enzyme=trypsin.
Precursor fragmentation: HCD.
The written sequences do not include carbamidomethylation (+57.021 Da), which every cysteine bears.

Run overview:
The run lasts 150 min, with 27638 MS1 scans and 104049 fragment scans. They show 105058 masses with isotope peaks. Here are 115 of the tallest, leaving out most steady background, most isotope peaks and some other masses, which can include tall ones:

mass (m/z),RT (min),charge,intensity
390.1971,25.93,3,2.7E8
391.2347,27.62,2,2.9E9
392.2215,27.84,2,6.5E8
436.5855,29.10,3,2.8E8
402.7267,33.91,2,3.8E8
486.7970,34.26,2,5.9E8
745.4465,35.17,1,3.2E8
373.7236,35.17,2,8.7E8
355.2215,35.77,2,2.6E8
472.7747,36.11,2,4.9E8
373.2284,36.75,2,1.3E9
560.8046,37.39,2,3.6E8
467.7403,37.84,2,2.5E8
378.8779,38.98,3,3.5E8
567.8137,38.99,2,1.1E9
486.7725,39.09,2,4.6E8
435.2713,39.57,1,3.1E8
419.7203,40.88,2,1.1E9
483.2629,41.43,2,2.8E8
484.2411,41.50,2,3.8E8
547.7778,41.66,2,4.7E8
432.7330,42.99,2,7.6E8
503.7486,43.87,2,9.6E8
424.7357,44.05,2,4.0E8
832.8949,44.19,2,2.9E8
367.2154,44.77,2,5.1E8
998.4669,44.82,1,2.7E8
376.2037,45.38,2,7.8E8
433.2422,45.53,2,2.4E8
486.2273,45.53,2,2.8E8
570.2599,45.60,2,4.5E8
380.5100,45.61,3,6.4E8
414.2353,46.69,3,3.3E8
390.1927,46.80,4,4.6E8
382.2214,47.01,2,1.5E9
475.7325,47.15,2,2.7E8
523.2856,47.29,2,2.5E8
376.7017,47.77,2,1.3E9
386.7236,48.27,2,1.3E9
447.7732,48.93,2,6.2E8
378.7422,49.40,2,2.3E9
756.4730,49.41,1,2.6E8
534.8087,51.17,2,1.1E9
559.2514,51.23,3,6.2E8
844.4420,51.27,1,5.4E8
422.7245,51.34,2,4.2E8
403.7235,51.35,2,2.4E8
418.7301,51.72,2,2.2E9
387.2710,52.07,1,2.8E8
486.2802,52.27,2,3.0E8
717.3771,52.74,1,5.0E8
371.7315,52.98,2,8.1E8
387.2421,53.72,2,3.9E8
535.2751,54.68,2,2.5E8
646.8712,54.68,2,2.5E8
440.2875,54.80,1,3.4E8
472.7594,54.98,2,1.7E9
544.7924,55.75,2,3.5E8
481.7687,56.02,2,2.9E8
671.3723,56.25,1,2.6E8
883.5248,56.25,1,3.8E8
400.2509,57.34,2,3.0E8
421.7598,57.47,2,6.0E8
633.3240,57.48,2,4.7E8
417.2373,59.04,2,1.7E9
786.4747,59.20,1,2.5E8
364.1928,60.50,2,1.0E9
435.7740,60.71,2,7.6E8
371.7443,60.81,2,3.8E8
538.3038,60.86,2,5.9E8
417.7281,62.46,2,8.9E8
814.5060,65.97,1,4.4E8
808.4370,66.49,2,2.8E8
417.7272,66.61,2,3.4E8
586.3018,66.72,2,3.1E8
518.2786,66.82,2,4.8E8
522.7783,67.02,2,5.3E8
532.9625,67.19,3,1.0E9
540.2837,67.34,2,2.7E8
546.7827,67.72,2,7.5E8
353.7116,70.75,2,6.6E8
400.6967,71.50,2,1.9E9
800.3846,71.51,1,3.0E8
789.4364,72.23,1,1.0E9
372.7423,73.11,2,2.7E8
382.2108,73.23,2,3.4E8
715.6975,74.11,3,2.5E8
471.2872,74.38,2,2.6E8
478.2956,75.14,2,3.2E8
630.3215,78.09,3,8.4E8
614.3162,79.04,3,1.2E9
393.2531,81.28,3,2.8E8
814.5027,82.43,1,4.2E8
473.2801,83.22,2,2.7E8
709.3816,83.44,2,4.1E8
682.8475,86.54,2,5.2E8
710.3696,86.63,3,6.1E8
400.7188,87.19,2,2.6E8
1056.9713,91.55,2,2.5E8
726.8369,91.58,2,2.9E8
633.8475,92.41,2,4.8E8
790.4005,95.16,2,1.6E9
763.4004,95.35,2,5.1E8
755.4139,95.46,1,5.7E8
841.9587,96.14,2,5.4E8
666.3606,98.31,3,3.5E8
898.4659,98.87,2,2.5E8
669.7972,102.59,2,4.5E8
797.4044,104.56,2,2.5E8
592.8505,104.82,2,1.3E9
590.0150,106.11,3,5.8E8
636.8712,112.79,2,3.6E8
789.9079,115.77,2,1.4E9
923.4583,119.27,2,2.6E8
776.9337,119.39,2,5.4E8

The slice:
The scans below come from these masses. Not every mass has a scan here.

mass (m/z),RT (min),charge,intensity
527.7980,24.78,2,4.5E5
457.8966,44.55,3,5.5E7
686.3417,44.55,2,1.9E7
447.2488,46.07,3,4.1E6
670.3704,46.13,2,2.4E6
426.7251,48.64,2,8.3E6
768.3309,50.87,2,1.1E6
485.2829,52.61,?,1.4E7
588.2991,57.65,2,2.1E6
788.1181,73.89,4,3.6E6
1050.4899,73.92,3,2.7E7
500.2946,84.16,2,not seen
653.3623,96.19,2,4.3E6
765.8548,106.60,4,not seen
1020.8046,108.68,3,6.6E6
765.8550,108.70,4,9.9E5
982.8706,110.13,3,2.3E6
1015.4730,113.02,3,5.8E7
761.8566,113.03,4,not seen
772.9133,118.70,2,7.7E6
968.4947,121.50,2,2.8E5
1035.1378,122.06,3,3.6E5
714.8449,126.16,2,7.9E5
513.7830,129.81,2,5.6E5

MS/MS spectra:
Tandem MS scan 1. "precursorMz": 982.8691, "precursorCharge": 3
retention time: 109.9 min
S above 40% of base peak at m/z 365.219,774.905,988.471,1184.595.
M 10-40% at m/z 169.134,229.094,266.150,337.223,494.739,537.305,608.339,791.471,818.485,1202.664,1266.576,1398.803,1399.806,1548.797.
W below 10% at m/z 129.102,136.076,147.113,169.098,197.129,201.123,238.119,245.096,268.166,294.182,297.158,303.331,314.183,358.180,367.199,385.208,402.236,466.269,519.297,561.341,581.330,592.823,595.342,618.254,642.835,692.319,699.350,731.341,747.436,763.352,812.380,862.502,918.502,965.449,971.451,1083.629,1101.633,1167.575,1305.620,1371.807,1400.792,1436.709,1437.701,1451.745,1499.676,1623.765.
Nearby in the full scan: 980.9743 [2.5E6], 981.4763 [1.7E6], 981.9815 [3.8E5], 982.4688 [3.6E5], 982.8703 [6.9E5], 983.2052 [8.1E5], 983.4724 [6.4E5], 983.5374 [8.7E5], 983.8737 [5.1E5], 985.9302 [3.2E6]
Fragment ions: 147.113 y1 +K | 692.319 y6 | 763.352 y7 +A | 988.471 y9 +PQ | 494.739 y9(2+) | 1184.595 y11 +PV | 1451.745 y14 +PAV | 1548.797 y15 +P | 774.905 y15(2+) | 169.098 b2 +AP | 266.150 b3 +P | 365.219 b4 +V | 466.269 b5 +T | 537.305 b6 +A | 608.339 b7 +A | 818.485 b9 +PL | 1101.633 b12 +PSV | 1398.803 b15 +TPV | 129.102 y1-18 | 971.451 y9-17 | 1167.575 y11-17 | 519.297 b6-18 | 1083.629 b12-18 | 337.223 a4 | 169.134 PV-28 internal | 197.129 PV internal | 201.123 VT internal | 268.166 PAV internal | 294.182 PPV internal | 297.158 PQA internal | 385.208 PSVT internal | 561.341 PVPPAV internal | 581.330 PSVTPV internal | 595.342 PLPSVT internal | 1399.806 b15+i
Assignment: APPVTAAPLPSVTPVPPAVPVPQANTSNEK
Chance of being right: 0.99
Other candidates: none

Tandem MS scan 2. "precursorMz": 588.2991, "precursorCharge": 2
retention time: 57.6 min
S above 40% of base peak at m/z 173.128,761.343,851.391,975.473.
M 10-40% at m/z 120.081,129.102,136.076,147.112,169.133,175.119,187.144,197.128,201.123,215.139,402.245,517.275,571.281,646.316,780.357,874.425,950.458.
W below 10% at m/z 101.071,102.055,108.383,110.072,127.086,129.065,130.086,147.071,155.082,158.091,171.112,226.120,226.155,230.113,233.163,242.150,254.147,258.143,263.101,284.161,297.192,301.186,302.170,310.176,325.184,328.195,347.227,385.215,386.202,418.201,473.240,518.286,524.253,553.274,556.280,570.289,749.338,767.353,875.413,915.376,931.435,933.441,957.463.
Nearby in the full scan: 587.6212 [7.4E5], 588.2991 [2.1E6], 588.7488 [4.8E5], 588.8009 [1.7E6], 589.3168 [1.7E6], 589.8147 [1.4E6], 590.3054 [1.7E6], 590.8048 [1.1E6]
Fragment ions: 175.119 y1 +R | 418.201 y3 +NE | 517.275 y4 +V | 646.316 y5 +E | 761.343 y6 +D | 874.425 y7 +L | 975.473 y8 +T | 201.123 b2 +TV | 302.170 b3 +T | 158.091 y1-17 | 957.463 y8-18 | 284.161 b3-18 | 173.128 a2 | 187.144 TL-28 internal | 197.128 TL-18 internal | 215.139 TL internal | 102.055 imm(E)
Assignment: TVTLDEVNER
Chance of being right: 0.99
Other candidates: none

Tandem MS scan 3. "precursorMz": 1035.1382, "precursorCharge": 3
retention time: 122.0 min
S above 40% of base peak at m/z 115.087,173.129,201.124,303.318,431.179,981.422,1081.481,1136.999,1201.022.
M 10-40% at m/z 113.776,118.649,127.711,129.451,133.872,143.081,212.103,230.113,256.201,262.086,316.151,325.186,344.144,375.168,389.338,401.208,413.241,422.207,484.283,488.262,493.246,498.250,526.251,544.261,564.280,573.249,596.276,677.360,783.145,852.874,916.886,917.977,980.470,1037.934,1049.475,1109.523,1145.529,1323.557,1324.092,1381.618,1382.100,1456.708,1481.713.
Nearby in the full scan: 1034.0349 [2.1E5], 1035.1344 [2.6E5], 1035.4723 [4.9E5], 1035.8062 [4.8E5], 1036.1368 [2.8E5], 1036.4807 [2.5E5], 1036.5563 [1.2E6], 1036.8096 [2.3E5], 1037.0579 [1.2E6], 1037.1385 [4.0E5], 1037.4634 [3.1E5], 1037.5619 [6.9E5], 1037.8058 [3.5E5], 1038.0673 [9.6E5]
Fragment ions: 422.207 y3 +M[Oxidation]QK | 493.246 y4 +A | 564.280 y5 +A | 677.360 y6 +I | 980.470 y9 +STD | 981.422 y17(2+) | 1081.481 y19(2+) +SI | 143.081 b1 +[Carbamyl]-V | 230.113 b2 +S | 573.249 b5 +LDD | 1049.475 y19-64(2+) | 1136.999 y20-17(2+) | 1201.022 y21-17(2+) | 212.103 b2-18 | 325.186 b3-18 | 115.087 a1 | 316.151 SLD internal | 344.144 LDD internal | 431.179 SLDD internal
Assignment: [Carbamyl]-VSLDDLQQSIEEDEDHVQSTDIAAM[Oxidation]QK
Chance of being right: 0.35
Other candidates: none

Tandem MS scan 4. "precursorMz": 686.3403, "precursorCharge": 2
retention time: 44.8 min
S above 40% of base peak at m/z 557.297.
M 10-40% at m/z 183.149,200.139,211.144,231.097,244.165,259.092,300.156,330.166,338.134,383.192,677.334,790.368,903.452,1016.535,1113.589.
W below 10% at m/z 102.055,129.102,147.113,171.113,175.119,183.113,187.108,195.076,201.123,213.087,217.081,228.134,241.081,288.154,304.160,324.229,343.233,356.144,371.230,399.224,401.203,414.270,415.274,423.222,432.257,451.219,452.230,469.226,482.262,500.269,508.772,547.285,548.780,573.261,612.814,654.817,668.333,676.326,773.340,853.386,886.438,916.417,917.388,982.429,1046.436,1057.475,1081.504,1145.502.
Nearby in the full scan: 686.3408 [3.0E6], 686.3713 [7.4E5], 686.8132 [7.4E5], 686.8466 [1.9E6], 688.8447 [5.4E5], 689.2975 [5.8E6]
Fragment ions: 175.119 y1 +R | 304.160 y2 +E | 432.257 y3 +K | 547.285 y4 +D | 676.326 y5 +E | 790.368 y6 +N | 903.452 y7 +L | 452.230 y7(2+) | 1016.535 y8 +L | 508.772 y8(2+) | 1113.589 y9 +P | 557.297 y9(2+) | 259.092 b2 +EE | 356.144 b3 +P | 469.226 b4 +L | 773.340 y6-17 | 548.780 y9-17(2+) | 612.814 y10-18(2+) | 241.081 b2-18 | 338.134 b3-18 | 451.219 b4-18 | 102.055 a1 | 231.097 a2 | 677.334 p-18(2+) | 183.149 PL-28 internal | 200.139 LN-28 internal | 211.144 PL internal | 228.134 LN internal | 324.229 PLL internal
Assignment: EEPLLNEDKER
Chance of being right: 0.99
Other candidates: none

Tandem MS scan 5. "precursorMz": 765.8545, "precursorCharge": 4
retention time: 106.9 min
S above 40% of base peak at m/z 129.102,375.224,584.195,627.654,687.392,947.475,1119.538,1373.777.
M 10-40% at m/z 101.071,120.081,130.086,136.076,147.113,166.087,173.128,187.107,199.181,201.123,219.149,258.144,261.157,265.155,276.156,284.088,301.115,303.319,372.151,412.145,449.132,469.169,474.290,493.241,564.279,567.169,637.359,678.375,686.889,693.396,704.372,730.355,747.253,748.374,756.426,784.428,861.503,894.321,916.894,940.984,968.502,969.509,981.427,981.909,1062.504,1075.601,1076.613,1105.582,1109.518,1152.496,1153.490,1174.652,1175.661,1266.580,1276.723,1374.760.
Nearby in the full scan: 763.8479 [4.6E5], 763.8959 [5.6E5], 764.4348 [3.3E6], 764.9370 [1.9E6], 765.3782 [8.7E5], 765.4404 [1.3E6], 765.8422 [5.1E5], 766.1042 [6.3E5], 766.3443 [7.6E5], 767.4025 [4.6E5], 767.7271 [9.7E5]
Fragment ions: 147.113 y1 +K | 493.241 y4 +AM[Oxidation]Q | 564.279 y5 +A | 730.355 y13(2+) | 916.894 y16(2+) +EDE | 981.427 y17(2+) +E | 187.107 b2 +VS | 129.102 y1-18 | 130.086 y1-17 | 258.144 y2-17 | 101.071 imm(Q)
Assignment: VSLDDLQQSIEEDEDHVQSTDIAAM[Oxidation]QK
Chance of being right: 0.90
Other candidates: none

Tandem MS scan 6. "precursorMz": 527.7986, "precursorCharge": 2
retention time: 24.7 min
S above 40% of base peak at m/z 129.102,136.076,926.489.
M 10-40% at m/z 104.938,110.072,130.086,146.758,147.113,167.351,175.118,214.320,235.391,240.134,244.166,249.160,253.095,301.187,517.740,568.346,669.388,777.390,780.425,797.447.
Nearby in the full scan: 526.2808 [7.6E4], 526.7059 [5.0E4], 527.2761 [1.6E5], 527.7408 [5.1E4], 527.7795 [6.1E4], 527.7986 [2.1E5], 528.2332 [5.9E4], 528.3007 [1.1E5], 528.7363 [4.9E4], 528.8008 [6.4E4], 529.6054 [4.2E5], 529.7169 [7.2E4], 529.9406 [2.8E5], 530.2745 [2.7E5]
Fragment ions: 147.113 y1 +K | 244.166 y2 +P | 301.187 y3 +G | 568.346 y6 +PAV | 669.388 y7 +T | 797.447 y8 +Q | 926.489 y9 +E | 129.102 y1-18 | 130.086 y1-17 | 780.425 y8-17 | 240.134 b2-18
Assignment: KEQTPAVGPK
Chance of being right: 0.99
Other candidates: none

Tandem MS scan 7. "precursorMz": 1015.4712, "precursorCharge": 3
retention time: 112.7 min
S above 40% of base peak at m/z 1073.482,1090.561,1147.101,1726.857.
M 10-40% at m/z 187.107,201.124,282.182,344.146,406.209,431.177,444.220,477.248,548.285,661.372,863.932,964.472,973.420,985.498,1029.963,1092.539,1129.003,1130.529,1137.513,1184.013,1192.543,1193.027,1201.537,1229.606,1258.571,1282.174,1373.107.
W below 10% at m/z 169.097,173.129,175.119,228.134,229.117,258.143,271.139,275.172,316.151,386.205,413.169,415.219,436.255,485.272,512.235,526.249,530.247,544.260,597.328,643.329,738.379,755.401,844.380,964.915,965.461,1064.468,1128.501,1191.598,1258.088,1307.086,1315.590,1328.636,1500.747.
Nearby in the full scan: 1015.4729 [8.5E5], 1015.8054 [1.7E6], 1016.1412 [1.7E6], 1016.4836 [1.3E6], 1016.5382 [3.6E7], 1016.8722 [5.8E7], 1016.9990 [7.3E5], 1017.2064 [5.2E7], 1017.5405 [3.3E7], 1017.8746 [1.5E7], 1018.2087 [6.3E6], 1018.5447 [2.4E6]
Compared with scan 5, the neutral mass is about 16.00 Da lighter. Recurring here: that scan's b2. Shifted by that mass, divided by the ion's charge: scan 5's y4 to 477.248, y5 to 548.285, y17(2+) to 973.420.
Fragment ions: 275.172 y2 +QK | 406.209 y3 +M | 477.248 y4 +A | 548.285 y5 +A | 661.372 y6 +I | 964.472 y9 +STD | 1092.539 y10 +Q | 1191.598 y11 +V | 844.380 y15(2+) | 973.420 y17(2+) +EE | 1029.963 y18(2+) +I | 1073.482 y19(2+) +S | 1137.513 y20(2+) +Q | 1201.537 y21(2+) +Q | 1258.088 y22(2+) +L | 1315.590 y23(2+) +D | 1373.107 y24(2+) +D | 187.107 b2 +VS | 415.219 b4 +LD | 530.247 b5 +D | 643.329 b6 +L | 258.143 y2-17 | 964.915 y17-17(2+) | 1064.468 y19-18(2+) | 1128.501 y20-18(2+) | 1129.003 y20-17(2+) | 1193.027 y21-17(2+) | 1307.086 y23-17(2+) | 169.097 b2-18 | 282.182 b3-18 | 512.235 b5-18 | 1184.013 b21-17(2+) | 173.129 SL-28 internal | 201.124 SL internal | 228.134 VQ internal | 229.117 LD internal | 316.151 SLD internal | 344.146 LDD internal | 431.177 SLDD internal
Assignment: VSLDDLQQSIEEDEDHVQSTDIAAMQK
Chance of being right: 0.99
Other candidates: none

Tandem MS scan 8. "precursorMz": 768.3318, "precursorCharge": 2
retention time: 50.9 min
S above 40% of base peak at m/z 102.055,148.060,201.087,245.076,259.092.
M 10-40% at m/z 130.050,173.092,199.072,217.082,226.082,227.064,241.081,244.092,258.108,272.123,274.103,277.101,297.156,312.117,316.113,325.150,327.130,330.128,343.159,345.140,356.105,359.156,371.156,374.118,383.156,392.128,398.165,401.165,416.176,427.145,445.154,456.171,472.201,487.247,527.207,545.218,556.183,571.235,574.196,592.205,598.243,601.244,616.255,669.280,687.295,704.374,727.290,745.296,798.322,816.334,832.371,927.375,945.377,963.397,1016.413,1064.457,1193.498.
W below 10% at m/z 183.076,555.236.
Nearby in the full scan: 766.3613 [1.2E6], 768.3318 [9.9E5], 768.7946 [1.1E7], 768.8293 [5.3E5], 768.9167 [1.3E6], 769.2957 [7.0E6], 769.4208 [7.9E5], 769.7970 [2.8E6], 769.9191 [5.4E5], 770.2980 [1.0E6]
Fragment ions: 487.247 y5 | 832.371 y8 +EES | 963.397 y9 +M | 1064.457 y10 +T | 1193.498 y11 +E | 244.092 b2 +EN | 343.159 b3 +V | 472.201 b4 +E | 226.082 b2-18 | 227.064 b2-17 | 325.150 b3-18 | 555.236 b5-18 | 102.055 a1
Assignment: ENVETMEESPADGK
Chance of being right: 0.90
Other candidates: none

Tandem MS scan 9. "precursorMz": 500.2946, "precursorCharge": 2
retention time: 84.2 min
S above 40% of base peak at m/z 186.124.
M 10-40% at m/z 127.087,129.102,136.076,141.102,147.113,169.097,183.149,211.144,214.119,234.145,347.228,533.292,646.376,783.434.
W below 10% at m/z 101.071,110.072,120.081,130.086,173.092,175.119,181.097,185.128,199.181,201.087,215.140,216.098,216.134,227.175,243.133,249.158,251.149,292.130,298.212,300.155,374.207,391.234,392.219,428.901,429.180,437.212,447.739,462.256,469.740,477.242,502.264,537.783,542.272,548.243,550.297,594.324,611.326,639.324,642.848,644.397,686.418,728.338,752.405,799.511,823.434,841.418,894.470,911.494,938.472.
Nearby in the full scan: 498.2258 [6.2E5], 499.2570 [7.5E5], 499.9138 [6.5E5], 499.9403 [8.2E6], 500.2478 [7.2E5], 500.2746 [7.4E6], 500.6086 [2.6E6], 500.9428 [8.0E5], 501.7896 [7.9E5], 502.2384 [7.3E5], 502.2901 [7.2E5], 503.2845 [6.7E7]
Fragment ions: 175.119 y1 +R | 686.418 y6 | 799.511 y7 +L | 201.087 b2 +EA | 173.092 a2
Assignment: EALGELVIR
Chance of being right: 0.55
Other candidates: KLFTYISK - 0.05
The evidence is split between these peptides.

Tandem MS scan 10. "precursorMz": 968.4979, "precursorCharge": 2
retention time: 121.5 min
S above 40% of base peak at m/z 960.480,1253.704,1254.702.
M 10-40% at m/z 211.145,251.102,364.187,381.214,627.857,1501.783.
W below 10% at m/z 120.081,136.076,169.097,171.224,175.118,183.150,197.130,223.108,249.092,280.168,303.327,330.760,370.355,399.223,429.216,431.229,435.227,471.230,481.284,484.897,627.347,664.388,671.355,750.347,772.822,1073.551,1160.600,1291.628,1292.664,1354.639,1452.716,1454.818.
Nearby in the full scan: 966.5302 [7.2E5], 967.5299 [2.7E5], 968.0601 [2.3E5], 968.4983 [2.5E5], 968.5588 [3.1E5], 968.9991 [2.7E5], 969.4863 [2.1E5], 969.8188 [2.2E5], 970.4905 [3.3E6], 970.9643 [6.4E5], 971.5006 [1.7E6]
Fragment ions: 750.347 y6 | 960.480 y8 +PL | 1160.600 y10 +SI | 1291.628 y11 +M | 1501.783 y13 +PI | 251.102 b2 +SY | 364.187 b3 +L | 435.227 b4 +A | 1073.551 b10 | 627.347 b6-18 | 223.108 a2 | 429.216 PIMS internal | 136.076 imm(Y)
Assignment: SYLAPIMSIPLNDCTLK
Chance of being right: 0.99
Other candidates: none

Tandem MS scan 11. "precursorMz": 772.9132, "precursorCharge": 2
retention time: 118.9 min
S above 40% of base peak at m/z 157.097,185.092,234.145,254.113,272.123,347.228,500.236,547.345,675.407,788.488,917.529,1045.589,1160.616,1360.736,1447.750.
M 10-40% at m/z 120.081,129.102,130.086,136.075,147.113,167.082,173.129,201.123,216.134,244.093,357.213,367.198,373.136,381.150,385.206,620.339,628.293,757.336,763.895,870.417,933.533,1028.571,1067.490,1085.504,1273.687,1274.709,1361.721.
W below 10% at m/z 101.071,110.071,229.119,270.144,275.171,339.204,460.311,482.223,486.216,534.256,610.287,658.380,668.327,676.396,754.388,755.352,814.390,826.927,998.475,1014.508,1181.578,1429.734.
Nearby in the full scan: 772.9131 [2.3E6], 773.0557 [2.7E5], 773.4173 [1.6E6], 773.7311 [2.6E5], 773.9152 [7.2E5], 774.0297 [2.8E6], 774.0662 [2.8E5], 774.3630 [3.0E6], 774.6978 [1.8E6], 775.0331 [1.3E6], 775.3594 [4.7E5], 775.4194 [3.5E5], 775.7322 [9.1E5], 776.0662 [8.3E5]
Fragment ions: 147.113 y1 +K | 234.145 y2 +S | 347.228 y3 +L | 460.311 y4 +L | 547.345 y5 +S | 675.407 y6 +Q | 788.488 y7 +I | 917.529 y8 +E | 1045.589 y9 +Q | 1160.616 y10 +D | 1273.687 y11 +L | 1360.736 y12 +S | 1447.750 y13 +S | 185.092 b2 +PS | 272.123 b3 +S | 385.206 b4 +L | 500.236 b5 +D | 628.293 b6 +Q | 757.336 b7 +E | 870.417 b8 +I | 998.475 b9 +Q | 1085.504 b10 +S | 129.102 y1-18 | 130.086 y1-17 | 216.134 y2-18 | 658.380 y6-17 | 1028.571 y9-17 | 1429.734 y13-18 | 167.082 b2-18 | 254.113 b3-18 | 367.198 b4-18 | 482.223 b5-18 | 610.287 b6-18 | 1067.490 b10-18 | 1181.578 b11-17 | 157.097 a2 | 357.213 a4 | 763.895 p-18(2+) | 173.129 SL-28 internal | 201.123 SL internal | 229.119 LD internal | 244.093 DQ internal | 373.136 DQE internal | 486.216 LDQE internal | 101.071 imm(Q)
Assignment: PSSLDQEIQSLLSK
Chance of being right: 0.99
Other candidates: none

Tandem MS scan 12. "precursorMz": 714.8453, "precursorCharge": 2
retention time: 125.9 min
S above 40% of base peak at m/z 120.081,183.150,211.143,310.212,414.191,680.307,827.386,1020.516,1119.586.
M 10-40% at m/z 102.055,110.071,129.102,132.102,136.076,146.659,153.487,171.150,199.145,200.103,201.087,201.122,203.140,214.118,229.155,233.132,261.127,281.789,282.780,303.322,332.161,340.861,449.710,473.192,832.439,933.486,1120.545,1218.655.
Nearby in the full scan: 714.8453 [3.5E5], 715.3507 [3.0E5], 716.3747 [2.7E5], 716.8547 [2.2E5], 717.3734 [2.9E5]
Fragment ions: 132.102 y1 +L | 203.140 y2 +A | 261.127 b2 +M[Oxidation]L | 332.161 b3 +A | 680.307 b6 +SNF | 827.386 b7 +F | 233.132 a2 | 102.055 imm(E) | 120.081 imm(F)
Assignment: M[Oxidation]LASNFFAQAEAL
Chance of being right: 0.99
Other candidates: none

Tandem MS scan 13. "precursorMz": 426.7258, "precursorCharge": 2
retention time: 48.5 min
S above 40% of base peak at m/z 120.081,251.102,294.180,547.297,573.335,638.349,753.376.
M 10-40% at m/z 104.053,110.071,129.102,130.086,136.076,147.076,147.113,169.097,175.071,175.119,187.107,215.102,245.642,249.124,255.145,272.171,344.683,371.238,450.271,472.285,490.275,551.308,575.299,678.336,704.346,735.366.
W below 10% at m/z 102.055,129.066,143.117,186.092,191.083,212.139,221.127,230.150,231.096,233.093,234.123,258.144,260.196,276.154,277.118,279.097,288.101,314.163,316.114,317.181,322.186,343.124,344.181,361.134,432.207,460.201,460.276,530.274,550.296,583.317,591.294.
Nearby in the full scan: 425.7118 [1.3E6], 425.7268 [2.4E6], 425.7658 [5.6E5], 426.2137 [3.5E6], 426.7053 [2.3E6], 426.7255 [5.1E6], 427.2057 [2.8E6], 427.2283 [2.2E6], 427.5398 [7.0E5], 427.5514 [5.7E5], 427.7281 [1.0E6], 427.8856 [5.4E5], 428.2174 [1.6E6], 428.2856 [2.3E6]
Fragment ions: 147.113 y1 +K | 294.180 y2 +F | 450.271 y4 +GV | 638.349 y6 +ST | 753.376 y7 +D | 215.102 b2 +VD | 460.201 b5 +STG | 129.102 y1-18 | 130.086 y1-17 | 735.366 y7-18 | 187.107 a2 | 432.207 a5 | 258.144 TGV internal | 361.134 DSTG internal | 120.081 imm(F)
Assignment: VDSTGVFK
Chance of being right: 0.99
Other candidates: none

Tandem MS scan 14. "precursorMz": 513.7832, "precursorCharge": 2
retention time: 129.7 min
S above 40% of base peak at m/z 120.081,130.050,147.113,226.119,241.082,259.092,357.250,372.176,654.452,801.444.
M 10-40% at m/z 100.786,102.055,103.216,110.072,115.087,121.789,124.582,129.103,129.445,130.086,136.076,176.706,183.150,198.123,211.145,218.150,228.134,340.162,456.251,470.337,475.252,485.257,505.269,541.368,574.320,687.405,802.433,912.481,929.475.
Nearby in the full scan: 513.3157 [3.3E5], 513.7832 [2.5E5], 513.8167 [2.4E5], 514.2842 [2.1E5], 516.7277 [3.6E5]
Fragment ions: 147.113 y1 +K | 218.150 y2 +A | 475.252 y4 +EQ | 574.320 y5 +V | 687.405 y6 +L | 801.444 y7 +N | 226.119 b2 +PQ | 340.162 b3 +N | 129.103 y1-18 | 130.086 y1-17 | 912.481 y8-17 | 456.251 y8-18(2+) | 198.123 a2 | 505.269 p-17(2+) | 102.055 imm(E)
Assignment: PQNLVEQAK
Chance of being right: 0.99
Other candidates: none

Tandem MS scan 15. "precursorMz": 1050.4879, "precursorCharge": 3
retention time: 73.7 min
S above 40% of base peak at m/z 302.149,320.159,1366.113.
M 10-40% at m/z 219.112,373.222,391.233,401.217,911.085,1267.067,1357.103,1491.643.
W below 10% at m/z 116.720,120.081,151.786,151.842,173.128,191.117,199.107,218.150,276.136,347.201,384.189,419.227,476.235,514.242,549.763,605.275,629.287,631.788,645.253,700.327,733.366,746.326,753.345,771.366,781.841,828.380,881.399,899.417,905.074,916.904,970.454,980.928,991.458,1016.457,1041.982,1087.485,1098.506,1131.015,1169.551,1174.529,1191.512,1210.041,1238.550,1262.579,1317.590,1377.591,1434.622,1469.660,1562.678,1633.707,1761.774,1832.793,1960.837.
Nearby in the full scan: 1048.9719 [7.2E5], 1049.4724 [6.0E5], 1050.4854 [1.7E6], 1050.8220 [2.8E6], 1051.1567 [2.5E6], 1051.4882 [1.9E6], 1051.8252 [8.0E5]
Fragment ions: 218.150 y2 +AK | 476.235 y4 +EE | 605.275 y5 +E | 733.366 y6 +K | 991.458 y8 +EE | 1262.579 y11 +AAE | 631.788 y11(2+) | 1377.591 y12 +D | 1434.622 y13 +G | 1491.643 y14 +G | 746.326 y14(2+) | 1562.678 y15 +A | 781.841 y15(2+) | 1633.707 y16 +A | 1761.774 y18 +GA | 881.399 y18(2+) | 1832.793 y19 +A | 916.904 y19(2+) | 1960.837 y21 +GA | 980.928 y21(2+) | 1016.457 y22(2+) +A | 1087.485 y24(2+) +AA | 1131.015 y25(2+) +S | 1174.529 y26(2+) +S | 1210.041 y27(2+) +A | 1238.550 y28(2+) +G | 1267.067 y29(2+) +G | 1317.590 y30(2+) +T | 1366.113 y31(2+) +P | 219.112 b2 +FA | 320.159 b3 +T | 419.227 b4 +V | 1357.103 y31-18(2+) | 302.149 b3-18 | 401.217 b4-18 | 191.117 a2 | 391.233 a4 | 199.107 PT internal | 384.189 PTGGA internal | 120.081 imm(F)
Assignment: FATVPTGGASSAAAGAAGAAAGGDAAEEEKEEEAK
Chance of being right: 0.99
Other candidates: none

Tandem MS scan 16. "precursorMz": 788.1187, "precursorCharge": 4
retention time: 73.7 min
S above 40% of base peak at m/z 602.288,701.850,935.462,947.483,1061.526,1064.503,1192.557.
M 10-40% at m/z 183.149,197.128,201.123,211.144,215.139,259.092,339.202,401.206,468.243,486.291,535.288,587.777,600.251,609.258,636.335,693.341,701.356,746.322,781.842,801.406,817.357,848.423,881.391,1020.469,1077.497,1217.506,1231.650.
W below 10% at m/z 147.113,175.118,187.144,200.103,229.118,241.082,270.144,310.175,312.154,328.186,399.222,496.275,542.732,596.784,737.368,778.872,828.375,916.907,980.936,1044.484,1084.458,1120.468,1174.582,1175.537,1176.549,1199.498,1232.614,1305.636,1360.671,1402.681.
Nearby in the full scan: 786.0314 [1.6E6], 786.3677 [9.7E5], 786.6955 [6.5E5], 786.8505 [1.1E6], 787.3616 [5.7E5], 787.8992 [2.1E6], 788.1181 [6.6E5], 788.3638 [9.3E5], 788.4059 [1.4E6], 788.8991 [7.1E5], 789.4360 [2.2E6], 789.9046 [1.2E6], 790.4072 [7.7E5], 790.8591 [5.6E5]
Same neutral mass as scan 15, at another charge and at about the same time. The peaks in common include that scan's y14(2+), y15(2+), y18(2+), y19(2+) and y21(2+).
Fragment ions: 147.113 y1 +K | 746.322 y14(2+) | 781.842 y15(2+) +A | 817.357 y16(2+) +A | 881.391 y18(2+) +GA | 916.907 y19(2+) +A | 980.936 y21(2+) +GA | 201.123 y2-17
Assignment: FATVPTGGASSAAAGAAGAAAGGDAAEEEKEEEAK
Chance of being right: 0.60
Other candidates: none

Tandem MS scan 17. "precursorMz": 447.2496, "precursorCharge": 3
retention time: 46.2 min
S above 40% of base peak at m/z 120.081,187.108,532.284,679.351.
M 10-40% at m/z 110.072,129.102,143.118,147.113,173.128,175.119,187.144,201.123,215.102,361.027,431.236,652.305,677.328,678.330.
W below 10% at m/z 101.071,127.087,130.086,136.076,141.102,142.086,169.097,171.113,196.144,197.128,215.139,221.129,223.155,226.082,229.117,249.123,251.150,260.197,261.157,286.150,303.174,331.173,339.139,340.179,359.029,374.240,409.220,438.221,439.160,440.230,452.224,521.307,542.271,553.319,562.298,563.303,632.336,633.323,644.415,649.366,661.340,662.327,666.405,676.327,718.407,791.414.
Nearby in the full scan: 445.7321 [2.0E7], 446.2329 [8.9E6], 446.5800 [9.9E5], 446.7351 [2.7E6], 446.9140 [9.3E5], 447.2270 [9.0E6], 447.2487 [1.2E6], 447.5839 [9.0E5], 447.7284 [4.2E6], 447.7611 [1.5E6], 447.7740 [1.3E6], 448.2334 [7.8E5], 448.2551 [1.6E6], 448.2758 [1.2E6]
Fragment ions: 147.113 y1 +K | 261.157 y2 +N | 718.407 y7 | 171.113 b2 +GL | 440.230 b9(2+) | 129.102 y1-18 | 130.086 y1-17 | 431.236 b9-18(2+) | 143.118 a2 | 110.072 imm(H)
Assignment: GLSNHIVASTVNK
Chance of being right: 0.40
Other candidates: none

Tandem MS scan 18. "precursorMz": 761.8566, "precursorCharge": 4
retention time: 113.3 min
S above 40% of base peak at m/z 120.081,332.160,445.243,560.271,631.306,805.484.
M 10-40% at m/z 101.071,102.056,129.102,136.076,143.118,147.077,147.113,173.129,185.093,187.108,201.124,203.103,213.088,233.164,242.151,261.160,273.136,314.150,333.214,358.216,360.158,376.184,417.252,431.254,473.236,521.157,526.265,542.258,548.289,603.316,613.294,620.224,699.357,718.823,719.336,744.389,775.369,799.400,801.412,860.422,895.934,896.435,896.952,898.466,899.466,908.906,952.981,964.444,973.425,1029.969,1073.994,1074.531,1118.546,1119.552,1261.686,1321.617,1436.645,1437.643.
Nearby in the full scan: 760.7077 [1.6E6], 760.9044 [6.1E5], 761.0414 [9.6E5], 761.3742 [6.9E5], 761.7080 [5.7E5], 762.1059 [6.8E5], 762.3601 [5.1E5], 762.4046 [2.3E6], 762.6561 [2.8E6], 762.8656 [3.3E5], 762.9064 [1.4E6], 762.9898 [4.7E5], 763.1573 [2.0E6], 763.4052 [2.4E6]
Same neutral mass as scan 7, at another charge. Shared peaks include that scan's b2, y5, y17(2+) and y18(2+).
Fragment ions: 147.113 y1 +K | 548.289 y5 | 908.906 y16(2+) | 973.425 y17(2+) +E | 1029.969 y18(2+) +I | 187.108 b2 +VS | 129.102 y1-18 | 860.422 y8-17 | 1074.531 y10-18 | 101.071 imm(Q) | 102.056 imm(E)
Assignment: VSLDDLQQSIEEDEDHVQSTDIAAMQK
Chance of being right: 0.60
Other candidates: none

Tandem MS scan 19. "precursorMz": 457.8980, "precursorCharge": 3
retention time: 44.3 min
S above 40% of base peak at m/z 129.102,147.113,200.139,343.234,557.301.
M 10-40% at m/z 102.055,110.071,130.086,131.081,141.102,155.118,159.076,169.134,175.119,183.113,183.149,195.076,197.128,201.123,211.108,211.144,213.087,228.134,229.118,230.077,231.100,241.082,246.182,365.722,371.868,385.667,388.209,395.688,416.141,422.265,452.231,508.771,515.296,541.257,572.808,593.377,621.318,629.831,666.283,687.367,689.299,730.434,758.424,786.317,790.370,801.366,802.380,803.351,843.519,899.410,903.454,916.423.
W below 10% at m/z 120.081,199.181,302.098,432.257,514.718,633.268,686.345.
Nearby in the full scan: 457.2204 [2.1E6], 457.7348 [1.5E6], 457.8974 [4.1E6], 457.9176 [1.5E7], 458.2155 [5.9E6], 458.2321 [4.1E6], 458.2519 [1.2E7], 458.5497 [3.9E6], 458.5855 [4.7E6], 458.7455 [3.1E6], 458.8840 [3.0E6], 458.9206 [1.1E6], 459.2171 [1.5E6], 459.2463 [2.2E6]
Same neutral mass as scan 4, in a different charge state and at about the same time. Recurring here: scan 4's y1, y3, y6, y7, y7(2+), y8(2+) and y9(2+).
Fragment ions: 175.119 y1 +R | 432.257 y3 +KE | 790.370 y6 +NED | 395.688 y6(2+) | 903.454 y7 +L | 452.231 y7(2+) | 508.771 y8(2+) +L | 557.301 y9(2+) +P | 371.868 y9(3+) | 241.082 b2-18 | 102.055 a1 | 231.100 a2 | 686.345 p(2+)
Assignment: EEPLLNEDKER
Chance of being right: 0.99
Other candidates: none

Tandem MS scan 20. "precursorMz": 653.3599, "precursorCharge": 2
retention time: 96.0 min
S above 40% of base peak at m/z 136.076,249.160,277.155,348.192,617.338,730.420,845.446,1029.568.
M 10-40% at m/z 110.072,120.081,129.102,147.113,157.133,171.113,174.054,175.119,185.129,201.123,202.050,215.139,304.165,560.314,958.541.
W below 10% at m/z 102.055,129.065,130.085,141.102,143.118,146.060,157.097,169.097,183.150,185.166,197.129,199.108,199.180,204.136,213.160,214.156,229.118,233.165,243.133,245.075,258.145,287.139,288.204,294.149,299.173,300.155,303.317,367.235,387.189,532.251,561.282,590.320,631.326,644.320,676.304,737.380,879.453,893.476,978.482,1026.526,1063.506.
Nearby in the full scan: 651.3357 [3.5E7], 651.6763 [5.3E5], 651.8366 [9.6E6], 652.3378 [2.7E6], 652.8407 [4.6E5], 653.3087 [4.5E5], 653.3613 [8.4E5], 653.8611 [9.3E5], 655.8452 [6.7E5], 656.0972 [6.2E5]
Fragment ions: 175.119 y1 +R | 288.204 y2 +L | 560.314 y5 +GTN | 617.338 y6 +G | 730.420 y7 +L | 845.446 y8 +D | 1029.568 y10 +AI | 277.155 b2 +YL | 348.192 b3 +A | 249.160 a2 | 143.118 LG-28 internal | 157.133 LA-28 internal | 171.113 LG internal | 185.129 LA internal | 201.123 ID-28 internal | 229.118 ID internal | 300.155 AID internal | 136.076 imm(Y)
Assignment: YLAIDLGGTNLR
Chance of being right: 0.99
Other candidates: none

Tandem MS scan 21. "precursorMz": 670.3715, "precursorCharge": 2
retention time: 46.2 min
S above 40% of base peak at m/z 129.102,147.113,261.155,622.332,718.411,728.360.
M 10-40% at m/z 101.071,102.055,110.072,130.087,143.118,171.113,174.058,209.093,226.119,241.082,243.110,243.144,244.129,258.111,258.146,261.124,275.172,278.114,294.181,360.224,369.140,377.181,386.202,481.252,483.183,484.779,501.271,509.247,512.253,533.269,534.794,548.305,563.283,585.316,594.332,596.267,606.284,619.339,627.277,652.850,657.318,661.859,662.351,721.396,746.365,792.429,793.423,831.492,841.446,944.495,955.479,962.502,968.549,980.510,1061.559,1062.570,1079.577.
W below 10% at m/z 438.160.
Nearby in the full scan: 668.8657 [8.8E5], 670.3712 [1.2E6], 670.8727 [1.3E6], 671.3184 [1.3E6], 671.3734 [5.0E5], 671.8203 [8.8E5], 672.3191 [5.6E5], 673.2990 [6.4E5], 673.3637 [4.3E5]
Fragment ions: 147.113 y1 +K | 261.155 y2 +N | 360.224 y3 +V | 548.305 y5 +ST | 619.339 y6 +A | 718.411 y7 +V | 831.492 y8 +I | 968.549 y9 +H | 484.779 y9(2+) | 585.316 y11(2+) +SN | 171.113 b2 +GL | 258.146 b3 +S | 509.247 b5 +NH | 622.332 b6 +I | 721.396 b7 +V | 792.429 b8 +A | 980.510 b10 +ST | 1079.577 b11 +V | 129.102 y1-18 | 130.087 y1-17 | 243.144 y2-18 | 244.129 y2-17 | 962.502 b10-18 | 1061.559 b11-18 | 1062.570 b11-17 | 143.118 a2 | 481.252 a5 | 594.332 a6 | 661.859 p-17(2+) | 110.072 imm(H)
Assignment: GLSNHIVASTVNK
Chance of being right: 0.99
Other candidates: none

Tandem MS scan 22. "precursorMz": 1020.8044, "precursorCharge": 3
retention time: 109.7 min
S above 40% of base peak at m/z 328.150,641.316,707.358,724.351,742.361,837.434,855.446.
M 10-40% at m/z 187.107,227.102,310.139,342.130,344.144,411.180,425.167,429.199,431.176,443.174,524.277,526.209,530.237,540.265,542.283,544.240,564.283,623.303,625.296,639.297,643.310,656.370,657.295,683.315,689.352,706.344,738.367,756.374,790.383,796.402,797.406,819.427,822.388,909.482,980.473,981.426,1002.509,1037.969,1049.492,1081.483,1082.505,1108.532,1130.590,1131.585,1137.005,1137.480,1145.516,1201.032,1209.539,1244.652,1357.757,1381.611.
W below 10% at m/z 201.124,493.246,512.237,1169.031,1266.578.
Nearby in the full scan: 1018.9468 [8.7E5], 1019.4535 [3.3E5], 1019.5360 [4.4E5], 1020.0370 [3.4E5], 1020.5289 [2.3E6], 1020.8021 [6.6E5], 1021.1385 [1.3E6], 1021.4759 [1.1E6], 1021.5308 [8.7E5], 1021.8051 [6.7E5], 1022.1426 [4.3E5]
The same neutral mass as scan 5, at another charge, but 3 min later. Recurring here: scan 5's b2, y4, y5 and y17(2+).
Fragment ions: 493.246 y4 | 564.283 y5 +A | 980.473 y9 | 1108.532 y10 +Q | 981.426 y17(2+) | 1037.969 y18(2+) +I | 1081.483 y19(2+) +S | 1145.516 y20(2+) +Q | 1209.539 y21(2+) +Q | 187.107 b2 +VS | 1137.005 y20-17(2+) | 1201.032 y21-17(2+) | 512.237 b5-18
Assignment: VSLDDLQQSIEEDEDHVQSTDIAAM[Oxidation]QK
Chance of being right: 0.90
Other candidates: none

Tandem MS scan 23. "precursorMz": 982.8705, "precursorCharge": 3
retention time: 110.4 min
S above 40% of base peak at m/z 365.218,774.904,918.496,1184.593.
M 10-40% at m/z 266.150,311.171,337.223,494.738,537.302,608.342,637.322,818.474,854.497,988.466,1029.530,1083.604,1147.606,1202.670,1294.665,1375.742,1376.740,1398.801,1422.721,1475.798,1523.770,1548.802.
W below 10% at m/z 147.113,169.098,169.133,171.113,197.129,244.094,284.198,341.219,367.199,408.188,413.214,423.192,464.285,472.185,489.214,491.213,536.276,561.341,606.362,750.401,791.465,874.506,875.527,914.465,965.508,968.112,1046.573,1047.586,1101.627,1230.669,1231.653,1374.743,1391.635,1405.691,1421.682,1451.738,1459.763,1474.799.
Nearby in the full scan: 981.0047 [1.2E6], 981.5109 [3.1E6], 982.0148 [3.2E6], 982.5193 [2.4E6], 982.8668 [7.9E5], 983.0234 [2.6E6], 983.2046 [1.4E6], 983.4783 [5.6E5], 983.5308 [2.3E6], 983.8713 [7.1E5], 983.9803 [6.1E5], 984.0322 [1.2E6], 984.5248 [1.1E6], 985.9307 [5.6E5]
The same precursor as scan 1. Shared peaks include that scan's b15, y1, y9, y9(2+), y11, y14, y15 and y15(2+).
Fragment ions: 147.113 y1 +K | 988.466 y9 | 494.738 y9(2+) | 1184.593 y11 +PV | 1451.738 y14 +PAV | 1548.802 y15 +P | 774.904 y15(2+) | 169.098 b2 +AP | 266.150 b3 +P | 365.218 b4 +V | 537.302 b6 +TA | 608.342 b7 +A | 818.474 b9 +PL | 1101.627 b12 +PSV | 1202.670 b13 +T | 1398.801 b15 +PV | 337.223 a4 | 169.133 PV-28 internal | 171.113 AV internal | 197.129 PV internal | 244.094 NE internal | 464.285 PAVPV internal | 561.341 PVPPAV internal
Assignment: APPVTAAPLPSVTPVPPAVPVPQANTSNEK
Chance of being right: 0.90
Other candidates: none

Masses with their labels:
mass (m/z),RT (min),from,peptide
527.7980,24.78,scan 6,KEQTPAVGPK
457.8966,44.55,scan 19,EEPLLNEDKER
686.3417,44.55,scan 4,EEPLLNEDKER
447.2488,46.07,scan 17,GLSNHIVASTVNK (only a guess)
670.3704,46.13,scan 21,GLSNHIVASTVNK
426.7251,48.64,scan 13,VDSTGVFK
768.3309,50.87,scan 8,ENVETMEESPADGK
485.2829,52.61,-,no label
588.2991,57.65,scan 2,TVTLDEVNER
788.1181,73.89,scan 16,FATVPTGGASSAAAGAAGAAAGGDAAEEEKEEEAK (uncertain)
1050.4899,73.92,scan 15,FATVPTGGASSAAAGAAGAAAGGDAAEEEKEEEAK
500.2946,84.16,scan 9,EALGELVIR (uncertain)
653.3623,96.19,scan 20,YLAIDLGGTNLR
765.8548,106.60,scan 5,VSLDDLQQSIEEDEDHVQSTDIAAM[Oxidation]QK
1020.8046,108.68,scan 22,VSLDDLQQSIEEDEDHVQSTDIAAM[Oxidation]QK
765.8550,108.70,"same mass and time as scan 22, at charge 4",VSLDDLQQSIEEDEDHVQSTDIAAM[Oxidation]QK
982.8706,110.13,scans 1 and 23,APPVTAAPLPSVTPVPPAVPVPQANTSNEK
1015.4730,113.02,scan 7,VSLDDLQQSIEEDEDHVQSTDIAAMQK
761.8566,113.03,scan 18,VSLDDLQQSIEEDEDHVQSTDIAAMQK (uncertain)
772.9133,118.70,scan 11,PSSLDQEIQSLLSK
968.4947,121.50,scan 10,SYLAPIMSIPLNDCTLK
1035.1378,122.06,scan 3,[Carbamyl]-VSLDDLQQSIEEDEDHVQSTDIAAM[Oxidation]QK (only a guess)
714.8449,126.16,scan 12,M[Oxidation]LASNFFAQAEAL
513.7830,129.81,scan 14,PQNLVEQAK